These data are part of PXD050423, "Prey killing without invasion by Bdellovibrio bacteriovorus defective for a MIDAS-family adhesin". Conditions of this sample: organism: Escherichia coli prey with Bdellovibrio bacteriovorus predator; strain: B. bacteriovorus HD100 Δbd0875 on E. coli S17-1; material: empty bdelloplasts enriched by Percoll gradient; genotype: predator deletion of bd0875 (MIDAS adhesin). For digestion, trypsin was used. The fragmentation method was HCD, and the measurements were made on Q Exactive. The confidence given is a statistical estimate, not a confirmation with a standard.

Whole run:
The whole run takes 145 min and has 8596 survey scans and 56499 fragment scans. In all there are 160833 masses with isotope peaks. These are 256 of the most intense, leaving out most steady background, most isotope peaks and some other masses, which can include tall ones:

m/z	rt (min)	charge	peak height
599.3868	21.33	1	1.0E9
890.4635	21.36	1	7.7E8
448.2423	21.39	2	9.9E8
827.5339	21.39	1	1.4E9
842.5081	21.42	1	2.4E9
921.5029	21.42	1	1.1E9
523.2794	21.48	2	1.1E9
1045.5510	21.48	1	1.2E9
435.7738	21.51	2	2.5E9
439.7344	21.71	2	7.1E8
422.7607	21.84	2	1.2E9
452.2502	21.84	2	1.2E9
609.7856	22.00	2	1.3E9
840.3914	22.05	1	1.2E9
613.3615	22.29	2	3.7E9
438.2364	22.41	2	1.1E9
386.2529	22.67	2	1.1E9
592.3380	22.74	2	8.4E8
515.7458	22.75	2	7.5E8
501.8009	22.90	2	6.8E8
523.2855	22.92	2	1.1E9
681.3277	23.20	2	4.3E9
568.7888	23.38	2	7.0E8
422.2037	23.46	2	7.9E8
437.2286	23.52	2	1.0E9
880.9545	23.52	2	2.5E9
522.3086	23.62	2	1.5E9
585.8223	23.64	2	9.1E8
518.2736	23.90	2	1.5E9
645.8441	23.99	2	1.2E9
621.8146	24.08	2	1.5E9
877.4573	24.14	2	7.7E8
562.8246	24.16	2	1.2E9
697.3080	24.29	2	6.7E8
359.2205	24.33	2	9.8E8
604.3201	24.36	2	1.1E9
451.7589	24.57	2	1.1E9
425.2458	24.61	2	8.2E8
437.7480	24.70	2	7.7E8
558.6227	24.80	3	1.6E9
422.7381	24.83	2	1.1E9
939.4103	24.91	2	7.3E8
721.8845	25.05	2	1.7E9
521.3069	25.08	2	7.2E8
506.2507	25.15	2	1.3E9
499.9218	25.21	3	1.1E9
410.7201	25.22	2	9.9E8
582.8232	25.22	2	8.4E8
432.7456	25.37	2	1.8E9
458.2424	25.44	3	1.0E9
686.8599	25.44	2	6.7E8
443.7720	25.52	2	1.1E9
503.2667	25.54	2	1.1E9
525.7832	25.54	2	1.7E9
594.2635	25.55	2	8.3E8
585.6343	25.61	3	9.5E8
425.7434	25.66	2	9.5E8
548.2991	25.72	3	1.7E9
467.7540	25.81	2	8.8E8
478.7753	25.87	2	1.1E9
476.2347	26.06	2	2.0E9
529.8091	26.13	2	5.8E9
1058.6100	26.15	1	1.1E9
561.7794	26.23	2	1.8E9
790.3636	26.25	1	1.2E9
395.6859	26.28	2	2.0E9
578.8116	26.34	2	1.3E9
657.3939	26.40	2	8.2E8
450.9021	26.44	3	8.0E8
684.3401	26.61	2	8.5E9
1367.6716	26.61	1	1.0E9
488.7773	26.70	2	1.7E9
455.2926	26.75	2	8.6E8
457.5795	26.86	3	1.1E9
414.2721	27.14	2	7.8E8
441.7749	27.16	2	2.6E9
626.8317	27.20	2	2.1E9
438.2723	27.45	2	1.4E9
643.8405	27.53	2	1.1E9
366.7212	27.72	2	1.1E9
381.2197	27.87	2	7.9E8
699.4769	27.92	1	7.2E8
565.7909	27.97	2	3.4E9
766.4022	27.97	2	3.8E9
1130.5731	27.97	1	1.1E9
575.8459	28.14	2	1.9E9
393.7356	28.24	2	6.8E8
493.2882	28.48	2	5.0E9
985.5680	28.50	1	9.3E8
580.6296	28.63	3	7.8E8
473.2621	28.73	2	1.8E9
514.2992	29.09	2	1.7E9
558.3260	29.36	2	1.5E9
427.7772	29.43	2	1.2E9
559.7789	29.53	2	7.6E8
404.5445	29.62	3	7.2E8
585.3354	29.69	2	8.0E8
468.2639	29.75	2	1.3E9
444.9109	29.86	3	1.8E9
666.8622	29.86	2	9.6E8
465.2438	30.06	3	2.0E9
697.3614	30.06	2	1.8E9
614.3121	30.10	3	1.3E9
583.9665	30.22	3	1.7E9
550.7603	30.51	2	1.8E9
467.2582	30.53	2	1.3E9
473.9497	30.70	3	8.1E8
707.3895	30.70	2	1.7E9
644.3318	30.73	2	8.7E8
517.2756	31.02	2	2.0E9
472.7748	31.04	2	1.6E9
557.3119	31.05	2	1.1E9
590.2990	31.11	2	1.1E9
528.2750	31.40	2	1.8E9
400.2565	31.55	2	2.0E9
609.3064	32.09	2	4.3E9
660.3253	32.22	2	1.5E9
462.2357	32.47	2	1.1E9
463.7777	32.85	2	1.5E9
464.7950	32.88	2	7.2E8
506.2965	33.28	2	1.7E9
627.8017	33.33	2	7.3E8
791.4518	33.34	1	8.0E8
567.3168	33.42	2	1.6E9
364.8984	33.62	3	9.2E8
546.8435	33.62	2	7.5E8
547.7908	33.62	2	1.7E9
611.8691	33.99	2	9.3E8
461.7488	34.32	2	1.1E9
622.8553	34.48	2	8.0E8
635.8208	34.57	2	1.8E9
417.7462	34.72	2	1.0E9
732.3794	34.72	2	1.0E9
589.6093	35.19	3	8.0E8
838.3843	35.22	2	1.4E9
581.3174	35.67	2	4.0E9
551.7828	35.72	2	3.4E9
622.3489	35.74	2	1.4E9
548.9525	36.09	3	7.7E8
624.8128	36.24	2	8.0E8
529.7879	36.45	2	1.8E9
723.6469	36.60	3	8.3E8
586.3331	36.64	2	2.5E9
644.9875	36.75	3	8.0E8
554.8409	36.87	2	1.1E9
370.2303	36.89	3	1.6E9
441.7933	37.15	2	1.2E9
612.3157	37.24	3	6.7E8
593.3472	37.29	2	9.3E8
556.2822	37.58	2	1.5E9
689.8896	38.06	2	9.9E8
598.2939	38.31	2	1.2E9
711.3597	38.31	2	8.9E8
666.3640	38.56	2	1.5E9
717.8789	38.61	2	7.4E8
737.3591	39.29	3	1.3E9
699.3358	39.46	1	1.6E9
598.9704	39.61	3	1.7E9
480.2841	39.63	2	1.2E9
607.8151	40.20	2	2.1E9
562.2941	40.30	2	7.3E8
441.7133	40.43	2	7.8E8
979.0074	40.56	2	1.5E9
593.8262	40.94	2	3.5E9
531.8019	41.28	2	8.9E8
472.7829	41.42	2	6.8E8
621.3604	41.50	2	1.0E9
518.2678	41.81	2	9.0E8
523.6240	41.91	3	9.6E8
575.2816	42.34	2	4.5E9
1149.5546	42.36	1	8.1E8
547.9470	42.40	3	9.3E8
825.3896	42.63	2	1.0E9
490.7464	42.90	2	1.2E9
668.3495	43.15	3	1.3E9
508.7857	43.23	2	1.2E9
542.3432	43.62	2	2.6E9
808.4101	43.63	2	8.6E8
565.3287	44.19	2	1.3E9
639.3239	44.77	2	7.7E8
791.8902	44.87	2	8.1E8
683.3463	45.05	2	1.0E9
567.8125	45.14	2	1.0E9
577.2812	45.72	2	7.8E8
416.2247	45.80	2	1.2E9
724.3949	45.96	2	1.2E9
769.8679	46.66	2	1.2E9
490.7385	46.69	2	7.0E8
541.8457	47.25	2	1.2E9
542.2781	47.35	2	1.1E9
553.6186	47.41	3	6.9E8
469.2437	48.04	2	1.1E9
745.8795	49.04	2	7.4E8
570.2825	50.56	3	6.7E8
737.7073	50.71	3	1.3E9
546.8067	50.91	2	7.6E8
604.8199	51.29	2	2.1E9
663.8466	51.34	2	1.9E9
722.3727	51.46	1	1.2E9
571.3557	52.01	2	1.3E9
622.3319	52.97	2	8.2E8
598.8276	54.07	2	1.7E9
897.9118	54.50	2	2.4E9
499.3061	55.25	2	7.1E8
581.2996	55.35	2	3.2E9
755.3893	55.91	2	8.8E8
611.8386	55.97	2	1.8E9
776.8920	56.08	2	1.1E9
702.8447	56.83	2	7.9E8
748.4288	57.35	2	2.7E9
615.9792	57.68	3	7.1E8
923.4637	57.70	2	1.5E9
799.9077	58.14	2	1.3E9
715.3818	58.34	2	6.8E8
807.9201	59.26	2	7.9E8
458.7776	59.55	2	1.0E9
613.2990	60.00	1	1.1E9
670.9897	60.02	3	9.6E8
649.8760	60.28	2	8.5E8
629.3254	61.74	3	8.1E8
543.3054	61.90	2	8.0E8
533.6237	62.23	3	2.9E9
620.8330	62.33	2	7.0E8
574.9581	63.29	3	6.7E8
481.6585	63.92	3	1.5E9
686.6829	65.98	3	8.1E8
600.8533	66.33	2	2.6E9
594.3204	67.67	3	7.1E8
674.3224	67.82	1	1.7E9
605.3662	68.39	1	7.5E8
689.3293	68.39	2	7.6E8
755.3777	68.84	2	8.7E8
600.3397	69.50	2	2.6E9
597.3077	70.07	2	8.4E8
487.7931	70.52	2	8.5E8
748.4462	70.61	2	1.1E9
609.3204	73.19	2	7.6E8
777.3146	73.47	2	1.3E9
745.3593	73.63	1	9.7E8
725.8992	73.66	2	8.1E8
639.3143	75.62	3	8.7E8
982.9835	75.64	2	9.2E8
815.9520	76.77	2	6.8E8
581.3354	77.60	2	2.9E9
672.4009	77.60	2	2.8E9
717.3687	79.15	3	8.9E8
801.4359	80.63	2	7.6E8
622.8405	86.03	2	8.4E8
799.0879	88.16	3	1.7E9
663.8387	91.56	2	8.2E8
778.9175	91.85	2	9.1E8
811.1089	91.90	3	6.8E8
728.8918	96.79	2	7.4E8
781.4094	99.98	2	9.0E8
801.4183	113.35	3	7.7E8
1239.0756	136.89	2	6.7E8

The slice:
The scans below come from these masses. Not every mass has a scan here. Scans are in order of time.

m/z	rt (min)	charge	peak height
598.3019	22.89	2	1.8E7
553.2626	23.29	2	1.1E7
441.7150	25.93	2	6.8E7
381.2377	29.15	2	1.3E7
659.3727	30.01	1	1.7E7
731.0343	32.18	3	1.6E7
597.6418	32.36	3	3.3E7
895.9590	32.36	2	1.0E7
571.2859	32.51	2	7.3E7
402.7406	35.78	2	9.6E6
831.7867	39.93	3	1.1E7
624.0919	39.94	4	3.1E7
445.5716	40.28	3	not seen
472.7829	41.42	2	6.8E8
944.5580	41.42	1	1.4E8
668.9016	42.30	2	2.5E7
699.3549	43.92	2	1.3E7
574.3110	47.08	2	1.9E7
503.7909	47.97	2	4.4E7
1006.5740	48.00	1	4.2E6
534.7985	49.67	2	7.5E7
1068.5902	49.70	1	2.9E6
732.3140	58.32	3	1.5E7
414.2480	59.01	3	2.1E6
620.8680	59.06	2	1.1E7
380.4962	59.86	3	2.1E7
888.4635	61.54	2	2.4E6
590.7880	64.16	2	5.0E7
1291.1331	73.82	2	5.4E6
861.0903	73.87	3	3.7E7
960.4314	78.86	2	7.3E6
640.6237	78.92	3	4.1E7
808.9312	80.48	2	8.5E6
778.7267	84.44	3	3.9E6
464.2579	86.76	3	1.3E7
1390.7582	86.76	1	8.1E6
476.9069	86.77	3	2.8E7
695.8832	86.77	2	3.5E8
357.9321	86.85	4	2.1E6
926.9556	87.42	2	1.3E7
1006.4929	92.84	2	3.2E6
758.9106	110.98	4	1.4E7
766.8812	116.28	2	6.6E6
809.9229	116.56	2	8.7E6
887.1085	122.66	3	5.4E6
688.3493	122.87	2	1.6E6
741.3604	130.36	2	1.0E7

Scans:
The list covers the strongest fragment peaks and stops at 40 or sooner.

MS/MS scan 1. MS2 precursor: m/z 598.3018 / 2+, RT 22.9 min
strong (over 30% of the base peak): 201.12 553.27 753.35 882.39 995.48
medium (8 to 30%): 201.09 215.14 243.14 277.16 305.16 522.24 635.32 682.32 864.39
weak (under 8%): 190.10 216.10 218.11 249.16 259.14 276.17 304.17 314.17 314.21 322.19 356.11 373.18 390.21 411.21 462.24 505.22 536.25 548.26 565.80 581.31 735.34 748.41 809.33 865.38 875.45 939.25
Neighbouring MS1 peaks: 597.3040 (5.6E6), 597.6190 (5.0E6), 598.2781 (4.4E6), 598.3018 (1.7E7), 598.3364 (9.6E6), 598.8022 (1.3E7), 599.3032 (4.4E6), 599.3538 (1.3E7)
Candidate: VTIENTERYA [0.75]; another sequence or form [0.25]
Matched peaks: 201.12 b2, 215.14 internal TI, 216.10 internal NT, 243.14 internal IE, 314.21 b3, 735.34 y6-H2O, 753.35 y6, 864.39 y7-H2O, 882.39 y7, 995.48 y8

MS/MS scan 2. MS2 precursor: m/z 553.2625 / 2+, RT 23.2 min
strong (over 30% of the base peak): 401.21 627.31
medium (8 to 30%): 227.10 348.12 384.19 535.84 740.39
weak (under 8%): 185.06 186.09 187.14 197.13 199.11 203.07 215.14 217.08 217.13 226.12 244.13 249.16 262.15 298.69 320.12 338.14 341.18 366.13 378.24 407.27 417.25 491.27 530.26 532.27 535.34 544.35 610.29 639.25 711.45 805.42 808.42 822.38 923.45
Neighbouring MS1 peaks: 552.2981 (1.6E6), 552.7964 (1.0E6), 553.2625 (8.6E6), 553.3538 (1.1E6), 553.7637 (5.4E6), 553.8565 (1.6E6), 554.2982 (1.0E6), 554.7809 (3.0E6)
Candidate: DSYIPEPER [0.99]
Matched peaks: 185.06 b2-H2O, 199.11 internal PE-CO, 203.07 b2, 227.10 internal PE, 338.14 a3, 348.12 b3-H2O, 366.13 b3, 384.19 y3-NH3, 401.21 y3, 530.26 y4, 610.29 y5-NH3, 627.31 y5, 740.39 y6

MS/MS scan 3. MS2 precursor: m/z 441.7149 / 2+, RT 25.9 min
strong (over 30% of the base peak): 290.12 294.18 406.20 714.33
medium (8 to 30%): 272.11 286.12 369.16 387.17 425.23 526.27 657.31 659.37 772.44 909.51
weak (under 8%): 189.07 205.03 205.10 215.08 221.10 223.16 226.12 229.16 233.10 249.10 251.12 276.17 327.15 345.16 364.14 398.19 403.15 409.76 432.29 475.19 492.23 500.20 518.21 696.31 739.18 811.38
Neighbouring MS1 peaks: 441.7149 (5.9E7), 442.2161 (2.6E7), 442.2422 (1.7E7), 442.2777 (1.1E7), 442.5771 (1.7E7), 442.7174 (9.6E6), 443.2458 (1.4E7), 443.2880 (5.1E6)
Candidate: APGMTMFK [0.99]
Matched peaks: 189.07 internal GM, 205.10 internal MT-CO, 215.08 internal MT-H2O, 226.12 b3, 233.10 internal MT, 272.11 internal GMT-H2O, 276.17 y2-H2O, 286.12 internal PGM, 290.12 internal GMT, 294.18 y2, 364.14 internal MTM, 387.17 internal PGMT, 406.20 y7²⁺, 425.23 y3, 518.21 internal PGMTM, 526.27 y4, 657.31 y5, 696.31 y6-H2O, 714.33 y6, 811.38 y7

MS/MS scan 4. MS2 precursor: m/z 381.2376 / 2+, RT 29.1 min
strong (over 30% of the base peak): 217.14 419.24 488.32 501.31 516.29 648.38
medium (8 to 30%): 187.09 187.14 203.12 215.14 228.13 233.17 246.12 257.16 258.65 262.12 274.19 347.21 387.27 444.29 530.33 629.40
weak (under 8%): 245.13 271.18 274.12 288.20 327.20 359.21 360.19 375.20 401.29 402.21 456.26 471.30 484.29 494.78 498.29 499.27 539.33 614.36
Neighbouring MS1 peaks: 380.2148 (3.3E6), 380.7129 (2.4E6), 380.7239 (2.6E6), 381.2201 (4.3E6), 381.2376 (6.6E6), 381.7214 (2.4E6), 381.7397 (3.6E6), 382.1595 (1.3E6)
Candidate: IFGGIVR [0.99]
Matched peaks: 228.13 internal GGI, 233.17 a2, 257.16 y2-NH3, 262.12 internal FGG, 274.19 y2, 327.20 internal GGIV, 347.21 a4, 375.20 b4, 387.27 y3, 444.29 y4, 484.29 y5-NH3, 501.31 y5, 648.38 y6

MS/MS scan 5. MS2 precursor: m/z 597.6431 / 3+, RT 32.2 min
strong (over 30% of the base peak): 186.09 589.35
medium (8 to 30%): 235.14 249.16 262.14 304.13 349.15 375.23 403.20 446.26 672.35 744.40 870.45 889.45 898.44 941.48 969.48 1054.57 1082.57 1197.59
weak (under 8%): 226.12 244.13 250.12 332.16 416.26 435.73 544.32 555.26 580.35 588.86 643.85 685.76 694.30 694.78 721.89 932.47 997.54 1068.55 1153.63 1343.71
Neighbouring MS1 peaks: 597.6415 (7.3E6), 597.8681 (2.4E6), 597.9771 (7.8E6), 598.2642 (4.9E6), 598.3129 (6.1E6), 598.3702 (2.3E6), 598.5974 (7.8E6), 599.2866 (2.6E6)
Candidate: ANYVGPEDRPFVALDK [0.90]
Matched peaks: 186.09 b2, 244.13 y2-H2O, 262.14 y2, 349.15 b3, 375.23 y3, 446.26 y4, 643.85 y11²⁺, 672.35 y12²⁺, 721.89 y13²⁺

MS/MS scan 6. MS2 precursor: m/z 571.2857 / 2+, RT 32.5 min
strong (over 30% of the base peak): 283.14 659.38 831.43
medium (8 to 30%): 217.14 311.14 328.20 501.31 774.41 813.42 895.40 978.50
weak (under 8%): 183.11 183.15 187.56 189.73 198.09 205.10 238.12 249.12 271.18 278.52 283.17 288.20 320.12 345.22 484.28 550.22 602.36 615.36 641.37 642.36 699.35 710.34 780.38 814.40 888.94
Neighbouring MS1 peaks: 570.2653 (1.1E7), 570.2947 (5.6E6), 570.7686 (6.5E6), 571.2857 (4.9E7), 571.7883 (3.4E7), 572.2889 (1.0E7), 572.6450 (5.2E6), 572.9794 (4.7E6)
Candidate: YFGDGTGVGLR [0.99]
Matched peaks: 205.10 internal FG, 271.18 y2-NH3, 283.14 a2, 288.20 y2, 311.14 b2, 320.12 internal FGD, 328.20 y3-NH3, 345.22 y3, 484.28 y5-NH3, 501.31 y5, 602.36 y6, 641.37 y7-H2O, 642.36 y7-NH3, 659.38 y7, 774.41 y8, 813.42 y9-H2O, 814.40 y9-NH3, 831.43 y9, 978.50 y10

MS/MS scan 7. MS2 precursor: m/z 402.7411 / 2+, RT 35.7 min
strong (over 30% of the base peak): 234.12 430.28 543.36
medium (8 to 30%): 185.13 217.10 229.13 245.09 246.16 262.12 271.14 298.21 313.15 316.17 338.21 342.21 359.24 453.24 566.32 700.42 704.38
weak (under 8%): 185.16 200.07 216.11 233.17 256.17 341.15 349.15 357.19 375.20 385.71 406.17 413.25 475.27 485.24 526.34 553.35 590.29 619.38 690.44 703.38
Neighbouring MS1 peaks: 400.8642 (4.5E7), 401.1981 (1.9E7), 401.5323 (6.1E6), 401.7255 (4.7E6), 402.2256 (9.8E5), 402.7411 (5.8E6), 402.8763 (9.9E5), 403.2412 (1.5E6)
Candidate: NFLALAR [0.99]
Matched peaks: 185.13 internal LA, 229.13 y2-NH3, 234.12 a2, 245.09 b2-NH3, 246.16 y2, 256.17 internal ALA, 262.12 b2, 298.21 internal LAL, 342.21 y3-NH3, 357.19 b3-H2O, 359.24 y3, 375.20 b3, 413.25 y4-NH3, 430.28 y4, 526.34 y5-NH3, 543.36 y5

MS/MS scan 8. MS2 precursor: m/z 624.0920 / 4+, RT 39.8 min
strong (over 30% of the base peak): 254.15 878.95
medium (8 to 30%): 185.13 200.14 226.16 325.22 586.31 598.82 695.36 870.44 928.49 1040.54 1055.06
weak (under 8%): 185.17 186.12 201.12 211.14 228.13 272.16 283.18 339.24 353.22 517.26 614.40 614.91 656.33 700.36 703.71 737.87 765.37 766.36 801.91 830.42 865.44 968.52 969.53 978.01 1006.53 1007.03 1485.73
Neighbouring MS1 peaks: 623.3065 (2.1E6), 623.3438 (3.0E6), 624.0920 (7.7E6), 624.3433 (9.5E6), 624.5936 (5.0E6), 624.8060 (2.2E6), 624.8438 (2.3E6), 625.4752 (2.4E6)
Candidate: LASLPGVVPGKYDRPNGC(+57.02)LLNPR [0.99]
Matched peaks: 185.13 b2, 186.12 internal GK, 200.14 internal LN-CO, 201.12 internal SL, 211.14 internal LP, 228.13 internal LN, 254.15 b3-H2O, 272.16 b3, 283.18 internal PGK, 353.22 internal PGVV, 586.31 y15³⁺, 598.82 y10²⁺, 656.33 y11²⁺, 703.71 y19³⁺, 737.87 y12²⁺, 801.91 y13²⁺, 830.42 y14²⁺, 870.44 y15-NH3²⁺, 878.95 y15²⁺, 928.49 y16²⁺, 978.01 y17²⁺, 1006.53 y18²⁺, 1007.03 y18²⁺+i, 1040.54 y9, 1055.06 y19²⁺

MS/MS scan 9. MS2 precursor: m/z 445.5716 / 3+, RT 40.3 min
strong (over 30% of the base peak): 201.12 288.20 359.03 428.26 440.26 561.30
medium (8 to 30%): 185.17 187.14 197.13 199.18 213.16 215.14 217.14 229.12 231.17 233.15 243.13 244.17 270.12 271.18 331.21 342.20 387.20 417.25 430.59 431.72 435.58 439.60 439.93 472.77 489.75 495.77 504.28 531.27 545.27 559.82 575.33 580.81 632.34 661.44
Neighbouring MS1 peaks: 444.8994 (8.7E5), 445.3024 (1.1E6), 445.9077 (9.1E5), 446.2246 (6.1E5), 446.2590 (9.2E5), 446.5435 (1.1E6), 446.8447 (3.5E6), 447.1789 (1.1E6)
Candidate: VLEMVEAGSELR via the M+2 peak [0.90]
Matched peaks: 185.17 a2, 213.16 b2, 271.18 y2-NH3, 288.20 y2, 342.20 b3, 504.28 y4, 561.30 y5, 632.34 y6

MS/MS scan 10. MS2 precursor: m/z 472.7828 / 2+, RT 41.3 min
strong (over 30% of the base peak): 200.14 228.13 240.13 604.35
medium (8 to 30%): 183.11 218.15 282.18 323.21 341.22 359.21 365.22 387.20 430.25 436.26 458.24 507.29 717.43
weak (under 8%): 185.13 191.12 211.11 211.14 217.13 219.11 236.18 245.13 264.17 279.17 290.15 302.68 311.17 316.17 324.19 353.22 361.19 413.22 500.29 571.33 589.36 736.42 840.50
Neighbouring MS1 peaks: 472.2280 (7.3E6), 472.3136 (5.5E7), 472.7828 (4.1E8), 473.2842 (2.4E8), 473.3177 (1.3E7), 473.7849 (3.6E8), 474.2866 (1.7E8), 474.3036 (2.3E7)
Candidate: NLLPAAFAK [0.99]
Matched peaks: 191.12 internal AF-CO, 200.14 a2, 211.11 b2-NH3, 211.14 internal LP, 218.15 y2, 219.11 internal AF, 228.13 b2, 240.13 internal PAA, 282.18 internal LPA, 290.15 internal AAF, 302.68 y6²⁺, 323.21 b3-H2O, 324.19 b3-NH3, 341.22 b3, 353.22 internal LPAA, 361.19 internal AAFA, 365.22 y3, 387.20 internal PAAF, 436.26 y4, 458.24 internal PAAFA, 507.29 y5, 604.35 y6, 717.43 y7

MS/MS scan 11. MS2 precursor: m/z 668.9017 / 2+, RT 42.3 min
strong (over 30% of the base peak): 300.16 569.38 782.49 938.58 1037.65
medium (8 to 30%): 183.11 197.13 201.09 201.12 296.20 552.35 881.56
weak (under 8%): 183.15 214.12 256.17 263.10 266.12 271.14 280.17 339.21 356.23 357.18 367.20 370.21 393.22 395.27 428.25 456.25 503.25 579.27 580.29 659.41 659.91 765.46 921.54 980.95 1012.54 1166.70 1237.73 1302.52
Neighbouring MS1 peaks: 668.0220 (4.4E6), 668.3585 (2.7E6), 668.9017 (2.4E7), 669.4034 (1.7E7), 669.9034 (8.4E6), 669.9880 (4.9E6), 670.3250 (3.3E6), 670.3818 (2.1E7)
Candidate: VAEVGVNVPVVVR [0.99]
Matched peaks: 197.13 internal VP, 201.09 internal AE, 214.12 internal VN, 256.17 internal VGV, 271.14 internal GVN, 296.20 internal VPV, 300.16 b3, 356.23 y3-NH3, 357.18 internal AEVG, 370.21 internal VGVN, 395.27 internal VPVV, 428.25 a5, 456.25 b5, 552.35 y5-NH3, 569.38 y5, 765.46 y7-NH3, 782.49 y7, 881.56 y8, 921.54 y9-NH3, 938.58 y9, 1037.65 y10, 1166.70 y11, 1237.73 y12

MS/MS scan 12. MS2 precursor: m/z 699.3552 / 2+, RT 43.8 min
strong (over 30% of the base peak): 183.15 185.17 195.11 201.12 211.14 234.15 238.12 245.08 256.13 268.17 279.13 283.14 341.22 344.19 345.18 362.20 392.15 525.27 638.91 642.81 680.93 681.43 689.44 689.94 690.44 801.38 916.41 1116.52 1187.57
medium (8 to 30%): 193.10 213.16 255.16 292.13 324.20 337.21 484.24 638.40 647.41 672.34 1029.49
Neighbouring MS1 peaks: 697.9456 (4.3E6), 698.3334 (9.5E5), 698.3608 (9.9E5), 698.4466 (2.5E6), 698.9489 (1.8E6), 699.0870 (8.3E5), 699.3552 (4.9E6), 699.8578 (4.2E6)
Candidate: IPASIDEFYQSK [0.99]
Matched peaks: 183.15 a2, 211.14 b2, 234.15 y2, 238.12 internal PAS-H2O, 256.13 internal PAS, 344.19 y3-H2O, 345.18 y3-NH3, 362.20 y3, 392.15 internal DEF, 484.24 internal PASID, 525.27 y4, 642.81 y11²⁺, 672.34 y5, 801.38 y6, 916.41 y7, 1029.49 y8, 1116.52 y9, 1187.57 y10

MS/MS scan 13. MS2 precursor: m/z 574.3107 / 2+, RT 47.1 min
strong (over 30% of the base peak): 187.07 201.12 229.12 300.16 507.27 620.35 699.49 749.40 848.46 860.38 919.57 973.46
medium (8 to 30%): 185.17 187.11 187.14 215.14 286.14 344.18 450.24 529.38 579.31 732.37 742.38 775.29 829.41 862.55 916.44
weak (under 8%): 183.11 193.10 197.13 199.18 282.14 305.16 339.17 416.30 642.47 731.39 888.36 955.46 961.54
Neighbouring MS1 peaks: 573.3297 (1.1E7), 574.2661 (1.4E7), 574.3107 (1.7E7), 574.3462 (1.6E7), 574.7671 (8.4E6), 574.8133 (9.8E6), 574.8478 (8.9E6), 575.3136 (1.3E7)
Candidate: GELVEIGGAFR [0.99]
Matched peaks: 187.07 b2, 282.14 b3-H2O, 300.16 b3, 305.16 y2-NH3, 450.24 y4, 507.27 y5, 620.35 y6, 731.39 y7-H2O, 732.37 y7-NH3, 749.40 y7, 848.46 y8, 961.54 y9

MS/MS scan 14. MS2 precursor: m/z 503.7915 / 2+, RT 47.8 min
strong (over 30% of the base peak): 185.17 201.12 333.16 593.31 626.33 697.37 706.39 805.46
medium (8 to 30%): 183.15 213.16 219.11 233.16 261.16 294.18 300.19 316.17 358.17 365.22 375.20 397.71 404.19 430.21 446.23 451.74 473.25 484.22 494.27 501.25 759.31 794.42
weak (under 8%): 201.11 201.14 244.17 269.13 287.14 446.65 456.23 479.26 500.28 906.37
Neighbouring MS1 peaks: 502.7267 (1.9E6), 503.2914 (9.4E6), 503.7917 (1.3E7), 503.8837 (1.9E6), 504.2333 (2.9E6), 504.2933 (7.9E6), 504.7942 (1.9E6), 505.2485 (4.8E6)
Candidate: VIPAFNAFK [0.99]
Matched peaks: 185.17 a2, 213.16 b2, 294.18 y2, 316.17 internal PAF, 333.16 internal AFN, 365.22 y3, 397.71 y7²⁺, 404.19 internal AFNA, 430.21 internal PAFN, 479.26 y4, 501.25 internal PAFNA, 626.33 y5, 697.37 y6, 794.42 y7

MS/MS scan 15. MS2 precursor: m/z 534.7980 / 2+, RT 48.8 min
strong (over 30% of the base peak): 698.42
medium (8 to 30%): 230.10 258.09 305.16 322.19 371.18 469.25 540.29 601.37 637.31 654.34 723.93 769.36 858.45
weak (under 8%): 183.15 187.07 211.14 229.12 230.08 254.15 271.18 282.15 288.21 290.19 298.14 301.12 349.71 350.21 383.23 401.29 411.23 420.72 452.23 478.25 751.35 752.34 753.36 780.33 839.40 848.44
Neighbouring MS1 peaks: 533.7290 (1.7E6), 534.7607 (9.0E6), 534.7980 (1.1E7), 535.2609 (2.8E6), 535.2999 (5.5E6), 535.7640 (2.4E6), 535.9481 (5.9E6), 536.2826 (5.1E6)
Candidate: LPC(+57.02)PAELLR [0.99]
Matched peaks: 183.15 a2, 211.14 b2, 230.10 internal PC(+57.02)-CO, 258.09 internal PC(+57.02), 271.18 y2-NH3, 288.21 y2, 298.14 internal PAE, 349.71 y6²⁺, 371.18 b3, 401.29 y3, 411.23 internal PAEL, 420.72 y7-H2O²⁺, 469.25 y8-H2O²⁺, 478.25 y8²⁺, 601.37 y5, 698.42 y6, 858.45 y7

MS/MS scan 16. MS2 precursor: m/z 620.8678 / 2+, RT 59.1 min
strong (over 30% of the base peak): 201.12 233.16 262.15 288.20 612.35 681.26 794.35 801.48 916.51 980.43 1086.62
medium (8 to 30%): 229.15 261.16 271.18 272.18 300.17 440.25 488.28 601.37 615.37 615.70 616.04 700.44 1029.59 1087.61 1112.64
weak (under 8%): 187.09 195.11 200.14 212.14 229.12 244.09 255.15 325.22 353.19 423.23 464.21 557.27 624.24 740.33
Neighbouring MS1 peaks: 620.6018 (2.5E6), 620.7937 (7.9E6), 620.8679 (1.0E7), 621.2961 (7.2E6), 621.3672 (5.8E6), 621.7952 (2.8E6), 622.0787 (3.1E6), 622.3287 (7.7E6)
Candidate: (+26.02)-KGIDTVLAELR [0.90]
Matched peaks: 195.11 b2-NH3, 201.12 internal TV, 212.14 b2, 229.12 internal ID, 271.18 y2-NH3, 288.20 y2, 325.22 b3, 423.23 b4-NH3, 440.25 b4, 488.28 y4, 601.37 y5, 612.35 parent-NH3²⁺, 700.44 y6, 801.48 y7, 916.51 y8, 1029.59 y9, 1086.62 y10

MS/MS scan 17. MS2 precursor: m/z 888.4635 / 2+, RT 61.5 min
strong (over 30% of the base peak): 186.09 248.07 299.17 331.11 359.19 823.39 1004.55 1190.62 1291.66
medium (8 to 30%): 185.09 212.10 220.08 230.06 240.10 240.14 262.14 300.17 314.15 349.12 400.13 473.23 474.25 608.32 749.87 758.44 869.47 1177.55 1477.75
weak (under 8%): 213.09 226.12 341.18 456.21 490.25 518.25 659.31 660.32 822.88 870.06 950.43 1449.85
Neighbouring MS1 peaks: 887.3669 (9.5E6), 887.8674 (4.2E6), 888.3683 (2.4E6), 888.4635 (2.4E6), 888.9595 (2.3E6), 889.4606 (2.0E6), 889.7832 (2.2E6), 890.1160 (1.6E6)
Candidate: NAIWTGEPSVIYGNVR [0.90]
Matched peaks: 186.09 b2, 299.17 b3, 608.32 y5, 1004.55 y9, 1190.62 y11, 1291.66 y12, 1477.75 y13

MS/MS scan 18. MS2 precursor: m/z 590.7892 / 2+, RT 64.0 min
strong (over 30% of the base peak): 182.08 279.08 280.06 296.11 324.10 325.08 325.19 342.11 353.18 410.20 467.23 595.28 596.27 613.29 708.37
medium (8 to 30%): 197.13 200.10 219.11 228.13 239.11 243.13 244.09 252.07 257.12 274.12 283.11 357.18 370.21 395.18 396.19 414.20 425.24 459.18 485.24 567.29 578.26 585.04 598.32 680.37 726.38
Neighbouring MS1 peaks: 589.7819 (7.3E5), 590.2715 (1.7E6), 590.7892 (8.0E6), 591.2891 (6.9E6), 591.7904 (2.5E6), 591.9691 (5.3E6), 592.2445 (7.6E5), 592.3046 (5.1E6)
Candidate: QAGLGGEIIC(+57.02)Y [0.99]
Matched peaks: 182.08 y1, 200.10 b2, 228.13 internal GLG, 239.11 b3-H2O, 243.13 internal EI, 244.09 internal GGE, 257.12 b3, 274.12 internal IC(+57.02), 324.10 y2-H2O, 342.11 y2, 353.18 b4-NH3, 357.18 internal LGGE, 370.21 b4, 410.20 b5-NH3, 467.23 b6-NH3, 595.28 b7-H2O, 596.27 b7-NH3, 613.29 b7, 708.37 b8-H2O, 726.38 b8

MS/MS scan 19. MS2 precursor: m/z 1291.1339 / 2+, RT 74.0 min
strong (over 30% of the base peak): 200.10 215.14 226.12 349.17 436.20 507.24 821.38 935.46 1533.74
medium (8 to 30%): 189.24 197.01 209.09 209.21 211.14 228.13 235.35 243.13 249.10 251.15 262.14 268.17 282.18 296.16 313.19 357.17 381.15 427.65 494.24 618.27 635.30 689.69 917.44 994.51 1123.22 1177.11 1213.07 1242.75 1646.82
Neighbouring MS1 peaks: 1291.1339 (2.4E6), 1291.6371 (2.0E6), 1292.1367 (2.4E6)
Candidate: ELAQIDQHIADGELNLWQASSDK [0.90]
Matched peaks: 200.10 internal AQ, 215.14 a2, 228.13 internal LN, 243.13 b2, 251.15 internal HI, 262.14 y2, 296.16 b3-H2O, 313.19 internal LAQ, 349.17 y3, 381.15 internal DQH, 436.20 y4, 494.24 internal IDQH, 507.24 y5, 618.27 y6-NH3, 635.30 y6, 821.38 y7, 917.44 b8-H2O, 935.46 b8, 1533.74 b14, 1646.82 y15

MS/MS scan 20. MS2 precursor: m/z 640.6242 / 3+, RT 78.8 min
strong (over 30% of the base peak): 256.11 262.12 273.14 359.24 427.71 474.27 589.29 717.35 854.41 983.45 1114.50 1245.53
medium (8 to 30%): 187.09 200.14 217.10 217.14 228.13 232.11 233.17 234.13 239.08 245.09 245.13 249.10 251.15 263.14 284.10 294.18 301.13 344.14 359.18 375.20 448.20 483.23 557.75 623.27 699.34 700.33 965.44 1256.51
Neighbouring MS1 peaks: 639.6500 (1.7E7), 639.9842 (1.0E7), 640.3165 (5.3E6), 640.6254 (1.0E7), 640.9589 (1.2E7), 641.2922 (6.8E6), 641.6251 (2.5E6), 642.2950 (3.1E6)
Candidate: NWFNLMMEHQDDLAR [0.99]
Matched peaks: 200.14 internal NL-CO, 217.14 internal LM-CO, 228.13 internal NL, 234.13 internal FN-CO, 245.13 internal LM, 262.12 internal FN, 273.14 a2, 284.10 b2-NH3, 301.13 b2, 359.18 y6²⁺, 359.24 y3, 375.20 internal FNL, 427.71 y7²⁺, 448.20 b3, 474.27 y4, 483.23 y8-H2O²⁺, 557.75 y9²⁺, 589.29 y5, 623.27 y10²⁺, 699.34 y6-H2O, 700.33 y6-NH3, 717.35 y6, 854.41 y7, 965.44 y8-H2O, 983.45 y8, 1114.50 y9, 1245.53 y10

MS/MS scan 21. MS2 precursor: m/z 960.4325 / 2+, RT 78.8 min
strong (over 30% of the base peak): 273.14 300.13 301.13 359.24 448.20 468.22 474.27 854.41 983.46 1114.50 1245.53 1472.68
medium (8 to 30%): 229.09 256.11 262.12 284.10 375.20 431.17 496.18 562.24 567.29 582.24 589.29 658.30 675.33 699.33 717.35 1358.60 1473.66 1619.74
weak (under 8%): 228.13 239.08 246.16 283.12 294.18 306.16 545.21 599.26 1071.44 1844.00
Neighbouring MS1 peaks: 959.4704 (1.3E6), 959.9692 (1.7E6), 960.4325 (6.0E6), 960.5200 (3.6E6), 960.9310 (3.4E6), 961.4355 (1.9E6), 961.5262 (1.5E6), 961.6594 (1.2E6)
The same neutral mass as scan 20, in a different charge state and at about the same time. The peaks in common include scan 20's y3, y4, y5, y6, y7, y8, y9 and y10.
Candidate: NWFNLMMEHQDDLAR [0.99]
Matched peaks: 228.13 internal NL, 246.16 y2, 262.12 internal FN, 273.14 a2, 283.12 b2-H2O, 284.10 b2-NH3, 301.13 b2, 359.24 y3, 375.20 internal FNL, 431.17 b3-NH3, 448.20 b3, 474.27 y4, 496.18 internal HQDD, 545.21 b4-NH3, 562.24 b4, 589.29 y5, 658.30 b5-NH3, 675.33 b5, 717.35 y6, 854.41 y7, 983.46 y8, 1114.50 y9, 1245.53 y10, 1358.60 y11, 1472.68 y12, 1619.74 y13

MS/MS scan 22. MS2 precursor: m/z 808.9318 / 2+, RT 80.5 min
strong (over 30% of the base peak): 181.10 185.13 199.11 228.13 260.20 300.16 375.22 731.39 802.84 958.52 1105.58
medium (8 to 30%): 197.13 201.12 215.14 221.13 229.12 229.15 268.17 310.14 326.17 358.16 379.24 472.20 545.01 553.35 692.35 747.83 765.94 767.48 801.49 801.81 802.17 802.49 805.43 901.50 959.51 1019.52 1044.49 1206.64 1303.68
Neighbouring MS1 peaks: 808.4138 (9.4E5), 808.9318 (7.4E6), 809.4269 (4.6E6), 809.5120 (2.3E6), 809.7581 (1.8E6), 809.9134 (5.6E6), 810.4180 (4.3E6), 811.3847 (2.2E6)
Candidate: ALEPTFGGINLEDIK [0.99]
Matched peaks: 181.10 internal PT-H2O, 185.13 b2, 199.11 internal PT, 201.12 internal DI-CO, 228.13 internal IN, 229.12 internal DI, 260.20 y2, 358.16 internal LED, 375.22 y3, 472.20 internal NLED, 731.39 y6, 901.50 y8, 958.52 y9, 1105.58 y10, 1206.64 y11, 1303.68 y12

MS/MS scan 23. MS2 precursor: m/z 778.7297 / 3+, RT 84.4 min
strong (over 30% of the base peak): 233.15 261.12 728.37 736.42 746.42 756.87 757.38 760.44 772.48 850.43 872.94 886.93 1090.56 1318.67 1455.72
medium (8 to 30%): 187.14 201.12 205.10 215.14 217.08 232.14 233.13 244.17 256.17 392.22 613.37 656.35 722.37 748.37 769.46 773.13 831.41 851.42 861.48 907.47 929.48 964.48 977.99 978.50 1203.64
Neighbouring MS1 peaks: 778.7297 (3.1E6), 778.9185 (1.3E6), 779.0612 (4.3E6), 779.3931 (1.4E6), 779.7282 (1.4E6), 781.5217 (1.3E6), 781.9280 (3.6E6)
Candidate: RIETLFTNDLDHGPYISETL [0.99]
Matched peaks: 201.12 internal IS, 215.14 y2-H2O, 217.08 internal SE, 233.13 internal PY-CO, 233.15 y2, 261.12 internal PY, 613.37 b5, 728.37 b12²⁺, 748.37 b13-NH3²⁺, 756.87 b13²⁺, 757.38 b13²⁺+i, 760.44 b6, 861.48 b7, 886.93 b15²⁺, 977.99 b17-H2O²⁺, 978.50 b17-NH3²⁺, 1090.56 b9, 1203.64 b10, 1318.67 b11, 1455.72 b12

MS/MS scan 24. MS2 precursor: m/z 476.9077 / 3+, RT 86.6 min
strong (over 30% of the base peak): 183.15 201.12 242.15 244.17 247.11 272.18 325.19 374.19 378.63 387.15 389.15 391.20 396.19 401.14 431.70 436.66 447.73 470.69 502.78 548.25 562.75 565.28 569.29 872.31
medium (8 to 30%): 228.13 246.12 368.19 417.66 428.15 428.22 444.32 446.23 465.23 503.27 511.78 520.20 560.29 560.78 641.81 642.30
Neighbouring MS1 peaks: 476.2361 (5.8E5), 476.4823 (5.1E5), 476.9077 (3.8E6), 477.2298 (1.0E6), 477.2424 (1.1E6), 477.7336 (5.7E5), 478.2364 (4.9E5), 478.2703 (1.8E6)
Candidate: QYDINEAIALLK with a calcium ion in place of two protons (+37.947 Da); the site is not settled [0.40]; another sequence or form [0.60]
Matched peaks: 389.15 b3-H2O, 444.32 y4, 446.23 y8-H2O²⁺, 502.78 y9-H2O²⁺, 503.27 y9-NH3²⁺, 511.78 y9²⁺, 560.29 y10-H2O²⁺, 560.78 y10-NH3²⁺, 569.29 y10²⁺, 641.81 y11-H2O²⁺, 642.30 y11-NH3²⁺, 872.31 b7

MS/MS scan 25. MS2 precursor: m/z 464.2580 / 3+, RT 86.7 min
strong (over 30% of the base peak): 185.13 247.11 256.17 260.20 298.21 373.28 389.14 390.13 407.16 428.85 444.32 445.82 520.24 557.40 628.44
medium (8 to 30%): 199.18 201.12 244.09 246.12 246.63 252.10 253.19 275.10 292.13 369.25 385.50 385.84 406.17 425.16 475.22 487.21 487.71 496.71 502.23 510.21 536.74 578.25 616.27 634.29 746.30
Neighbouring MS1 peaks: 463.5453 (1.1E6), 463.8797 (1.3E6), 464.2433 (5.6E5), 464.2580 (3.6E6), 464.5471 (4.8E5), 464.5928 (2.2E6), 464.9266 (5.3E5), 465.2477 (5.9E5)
Candidate: QYDINEAIALLK [0.99]
Matched peaks: 185.13 internal AI, 244.09 internal NE, 256.17 internal AIA, 260.20 y2, 275.10 b2-NH3, 292.13 b2, 298.21 internal IAL, 369.25 internal AIAL, 373.28 y3, 389.14 b3-H2O, 390.13 b3-NH3, 407.16 b3, 444.32 y4, 502.23 b4-H2O, 520.24 b4, 557.40 y5, 616.27 b5-H2O, 628.44 y6, 746.30 b6-NH3

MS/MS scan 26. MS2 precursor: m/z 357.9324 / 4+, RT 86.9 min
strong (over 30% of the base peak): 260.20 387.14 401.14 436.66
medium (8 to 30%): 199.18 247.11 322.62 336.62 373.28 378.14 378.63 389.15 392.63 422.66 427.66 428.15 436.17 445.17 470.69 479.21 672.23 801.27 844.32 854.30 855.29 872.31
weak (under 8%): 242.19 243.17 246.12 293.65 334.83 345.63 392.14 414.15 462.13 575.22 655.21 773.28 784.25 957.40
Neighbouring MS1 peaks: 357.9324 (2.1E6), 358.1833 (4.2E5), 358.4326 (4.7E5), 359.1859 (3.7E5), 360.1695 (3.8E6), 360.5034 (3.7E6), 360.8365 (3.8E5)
Candidate: QYDINEAIALLK, carrying a calcium ion in place of two protons (+37.947 Da) at an undetermined site [0.40]; another sequence or form [0.60]
Matched peaks: 242.19 y2-H2O, 243.17 y2-NH3, 260.20 y2, 373.28 y3, 655.21 b5-NH3, 672.23 b5, 773.28 a6, 784.25 b6-NH3, 801.27 b6, 844.32 a7, 854.30 b7-H2O, 855.29 b7-NH3, 872.31 b7

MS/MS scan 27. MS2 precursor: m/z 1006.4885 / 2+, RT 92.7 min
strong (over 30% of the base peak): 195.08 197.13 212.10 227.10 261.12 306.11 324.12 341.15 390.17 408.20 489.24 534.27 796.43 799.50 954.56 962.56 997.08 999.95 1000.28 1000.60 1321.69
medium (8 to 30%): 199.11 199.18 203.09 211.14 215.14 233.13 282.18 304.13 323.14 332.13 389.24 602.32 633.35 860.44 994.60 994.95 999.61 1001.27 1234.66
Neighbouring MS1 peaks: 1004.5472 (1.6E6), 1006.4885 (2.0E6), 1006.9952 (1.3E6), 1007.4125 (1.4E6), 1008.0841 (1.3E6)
Candidate: NPEYWSPEYVLVC(+57.02)NLK via the M+1 peak [0.90]
Matched peaks: 195.08 b2-NH3, 212.10 b2, 323.14 b3-H2O, 324.12 b3-NH3, 341.15 b3, 390.17 internal PEY, 489.24 internal PEYV, 534.27 y4, 602.32 internal PEYVL, 633.35 y5, 1234.66 y10, 1321.69 y11

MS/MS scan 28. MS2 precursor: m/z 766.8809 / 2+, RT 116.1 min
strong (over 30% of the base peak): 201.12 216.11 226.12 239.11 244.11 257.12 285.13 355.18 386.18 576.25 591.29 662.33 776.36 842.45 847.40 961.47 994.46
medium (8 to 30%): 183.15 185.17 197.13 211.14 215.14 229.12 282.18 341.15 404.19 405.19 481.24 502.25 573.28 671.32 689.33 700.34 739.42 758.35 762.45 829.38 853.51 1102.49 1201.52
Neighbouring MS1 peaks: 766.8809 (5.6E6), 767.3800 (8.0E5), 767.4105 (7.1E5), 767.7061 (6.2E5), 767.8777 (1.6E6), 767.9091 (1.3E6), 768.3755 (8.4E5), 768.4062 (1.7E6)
Candidate: ALPAWFASLGDFHT [0.99]
Matched peaks: 239.11 y2-H2O, 257.12 y2, 282.18 b3, 355.18 internal PAW, 386.18 y3-H2O, 404.19 y3, 405.19 internal AWF, 502.25 internal PAWF, 576.25 y5, 671.32 y6-H2O, 689.33 y6, 758.35 y7-H2O, 776.36 y7, 829.38 y8-H2O, 847.40 y8, 994.46 y9

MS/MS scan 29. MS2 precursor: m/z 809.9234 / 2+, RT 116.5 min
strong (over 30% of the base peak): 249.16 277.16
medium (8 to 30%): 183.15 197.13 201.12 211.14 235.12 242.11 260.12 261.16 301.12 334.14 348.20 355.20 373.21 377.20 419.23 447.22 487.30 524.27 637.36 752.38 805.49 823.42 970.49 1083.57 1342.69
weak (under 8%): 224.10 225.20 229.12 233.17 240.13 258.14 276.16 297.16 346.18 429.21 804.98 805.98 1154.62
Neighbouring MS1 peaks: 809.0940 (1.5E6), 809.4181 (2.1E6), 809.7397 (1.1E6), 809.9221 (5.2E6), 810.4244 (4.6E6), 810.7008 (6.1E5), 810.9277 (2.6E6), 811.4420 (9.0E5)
Candidate: YLSTALFADLFTEK [0.99]
Matched peaks: 201.12 internal LS, 229.12 internal DL, 233.17 internal LF-CO, 242.11 internal STA-H2O, 249.16 a2, 258.14 y2-H2O, 260.12 internal STA, 261.16 internal LF, 276.16 y2, 277.16 b2, 334.14 internal FAD, 346.18 b3-H2O, 373.21 internal LSTA, 377.20 y3, 447.22 b4-H2O, 524.27 y4, 637.36 y5, 823.42 y7, 970.49 y8, 1083.57 y9, 1154.62 y10, 1342.69 y12

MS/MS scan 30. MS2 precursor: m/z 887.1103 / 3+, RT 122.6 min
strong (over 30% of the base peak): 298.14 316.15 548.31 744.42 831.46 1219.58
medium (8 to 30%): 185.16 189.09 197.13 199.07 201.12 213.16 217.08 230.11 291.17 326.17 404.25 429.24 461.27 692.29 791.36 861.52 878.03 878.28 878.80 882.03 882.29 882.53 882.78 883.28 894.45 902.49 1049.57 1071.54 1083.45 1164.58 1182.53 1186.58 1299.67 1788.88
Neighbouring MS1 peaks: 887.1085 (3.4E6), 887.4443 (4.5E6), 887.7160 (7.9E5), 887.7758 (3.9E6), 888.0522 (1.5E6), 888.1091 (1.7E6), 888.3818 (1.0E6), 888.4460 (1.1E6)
Candidate: DTVLVENTPIDYLDFASPVSGLGSK with a sodium ion in place of a proton (+21.982 Da) (unlocalised) [0.90]
Matched peaks: 185.16 internal VL-CO, 189.09 a2, 197.13 internal PV, 199.07 b2-H2O, 201.12 internal TV, 213.16 internal VL, 217.08 b2, 291.17 y3, 298.14 b3-H2O, 316.15 b3, 404.25 y4, 429.24 b4, 461.27 y5, 548.31 y6, 744.42 y8, 831.46 y9, 894.45 y17²⁺, 902.49 y10, 1049.57 y11, 1164.58 y12, 1219.58 b11

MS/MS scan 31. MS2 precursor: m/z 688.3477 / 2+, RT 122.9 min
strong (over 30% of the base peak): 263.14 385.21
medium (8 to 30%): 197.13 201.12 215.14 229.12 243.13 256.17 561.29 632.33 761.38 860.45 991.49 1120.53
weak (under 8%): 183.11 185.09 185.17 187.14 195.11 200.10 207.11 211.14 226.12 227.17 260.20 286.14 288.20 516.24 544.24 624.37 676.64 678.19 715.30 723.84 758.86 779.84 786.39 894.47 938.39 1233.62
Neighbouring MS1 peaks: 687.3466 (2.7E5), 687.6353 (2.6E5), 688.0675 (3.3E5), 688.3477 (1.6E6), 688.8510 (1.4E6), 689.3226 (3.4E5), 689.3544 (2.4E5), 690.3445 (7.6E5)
Candidate: (+43.01)-VLEMVEAGSELR [0.85]; another sequence or form [0.15]
Matched peaks: 256.17 b2, 288.20 y2, 385.21 b3, 516.24 b4, 561.29 y5, 632.33 y6, 761.38 y7, 860.45 y8, 991.49 y9, 1120.53 y10, 1233.62 y11

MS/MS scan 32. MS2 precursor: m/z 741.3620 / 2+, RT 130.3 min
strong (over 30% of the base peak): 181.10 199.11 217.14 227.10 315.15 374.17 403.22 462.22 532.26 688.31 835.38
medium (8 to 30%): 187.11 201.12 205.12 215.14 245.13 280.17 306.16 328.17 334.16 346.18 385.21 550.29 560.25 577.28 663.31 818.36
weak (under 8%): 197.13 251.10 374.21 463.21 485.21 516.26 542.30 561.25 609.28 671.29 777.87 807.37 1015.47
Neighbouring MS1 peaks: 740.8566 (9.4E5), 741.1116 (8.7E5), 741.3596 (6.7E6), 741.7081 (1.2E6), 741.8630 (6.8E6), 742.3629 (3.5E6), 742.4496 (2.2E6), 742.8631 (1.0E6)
Candidate: LMPEFWQFPTVS [0.90]
Matched peaks: 187.11 y2-H2O, 205.12 y2, 217.14 a2, 245.13 b2, 306.16 y3, 385.21 y4-H2O, 403.22 y4, 550.29 y5

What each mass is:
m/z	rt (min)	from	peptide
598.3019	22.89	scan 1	VTIENTERYA (uncertain)
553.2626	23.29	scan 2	DSYIPEPER
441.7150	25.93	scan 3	APGMTMFK
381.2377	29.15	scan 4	IFGGIVR
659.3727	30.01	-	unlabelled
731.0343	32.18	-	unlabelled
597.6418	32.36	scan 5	ANYVGPEDRPFVALDK
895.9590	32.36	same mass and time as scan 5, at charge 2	ANYVGPEDRPFVALDK
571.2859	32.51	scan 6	YFGDGTGVGLR
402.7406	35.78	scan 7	NFLALAR
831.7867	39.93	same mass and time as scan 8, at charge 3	LASLPGVVPGKYDRPNGC(+57.02)LLNPR
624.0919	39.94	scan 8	LASLPGVVPGKYDRPNGC(+57.02)LLNPR
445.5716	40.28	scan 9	VLEMVEAGSELR via the M+2 peak
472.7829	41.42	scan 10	NLLPAAFAK
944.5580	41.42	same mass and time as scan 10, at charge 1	NLLPAAFAK
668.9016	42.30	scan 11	VAEVGVNVPVVVR
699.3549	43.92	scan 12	IPASIDEFYQSK
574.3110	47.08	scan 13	GELVEIGGAFR
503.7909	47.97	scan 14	VIPAFNAFK
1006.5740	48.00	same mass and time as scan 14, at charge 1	VIPAFNAFK
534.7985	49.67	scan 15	LPC(+57.02)PAELLR
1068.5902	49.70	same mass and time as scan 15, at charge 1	LPC(+57.02)PAELLR
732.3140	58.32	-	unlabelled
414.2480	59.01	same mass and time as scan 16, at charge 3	(+26.02)-KGIDTVLAELR
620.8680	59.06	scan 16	(+26.02)-KGIDTVLAELR
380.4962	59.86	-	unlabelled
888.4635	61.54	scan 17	NAIWTGEPSVIYGNVR
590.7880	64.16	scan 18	QAGLGGEIIC(+57.02)Y
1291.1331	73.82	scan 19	ELAQIDQHIADGELNLWQASSDK
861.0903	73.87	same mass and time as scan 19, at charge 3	ELAQIDQHIADGELNLWQASSDK
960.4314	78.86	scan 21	NWFNLMMEHQDDLAR
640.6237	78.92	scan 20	NWFNLMMEHQDDLAR
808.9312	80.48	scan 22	ALEPTFGGINLEDIK
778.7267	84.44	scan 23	RIETLFTNDLDHGPYISETL
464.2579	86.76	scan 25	QYDINEAIALLK
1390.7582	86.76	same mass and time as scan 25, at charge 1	QYDINEAIALLK
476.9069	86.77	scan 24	QYDINEAIALLK and a calcium ion in place of two protons (+37.947 Da), position not fixed by the fragments (only a guess)
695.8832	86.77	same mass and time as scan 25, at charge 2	QYDINEAIALLK
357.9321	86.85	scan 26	QYDINEAIALLK plus a calcium ion in place of two protons (+37.947 Da), site not determined (only a guess)
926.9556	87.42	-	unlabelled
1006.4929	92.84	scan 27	NPEYWSPEYVLVC(+57.02)NLK via the M+1 peak
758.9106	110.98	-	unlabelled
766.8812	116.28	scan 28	ALPAWFASLGDFHT
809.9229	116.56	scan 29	YLSTALFADLFTEK
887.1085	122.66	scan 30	DTVLVENTPIDYLDFASPVSGLGSK with a sodium ion in place of a proton (+21.982 Da); the site is not settled
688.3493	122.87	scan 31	(+43.01)-VLEMVEAGSELR
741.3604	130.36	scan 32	LMPEFWQFPTVS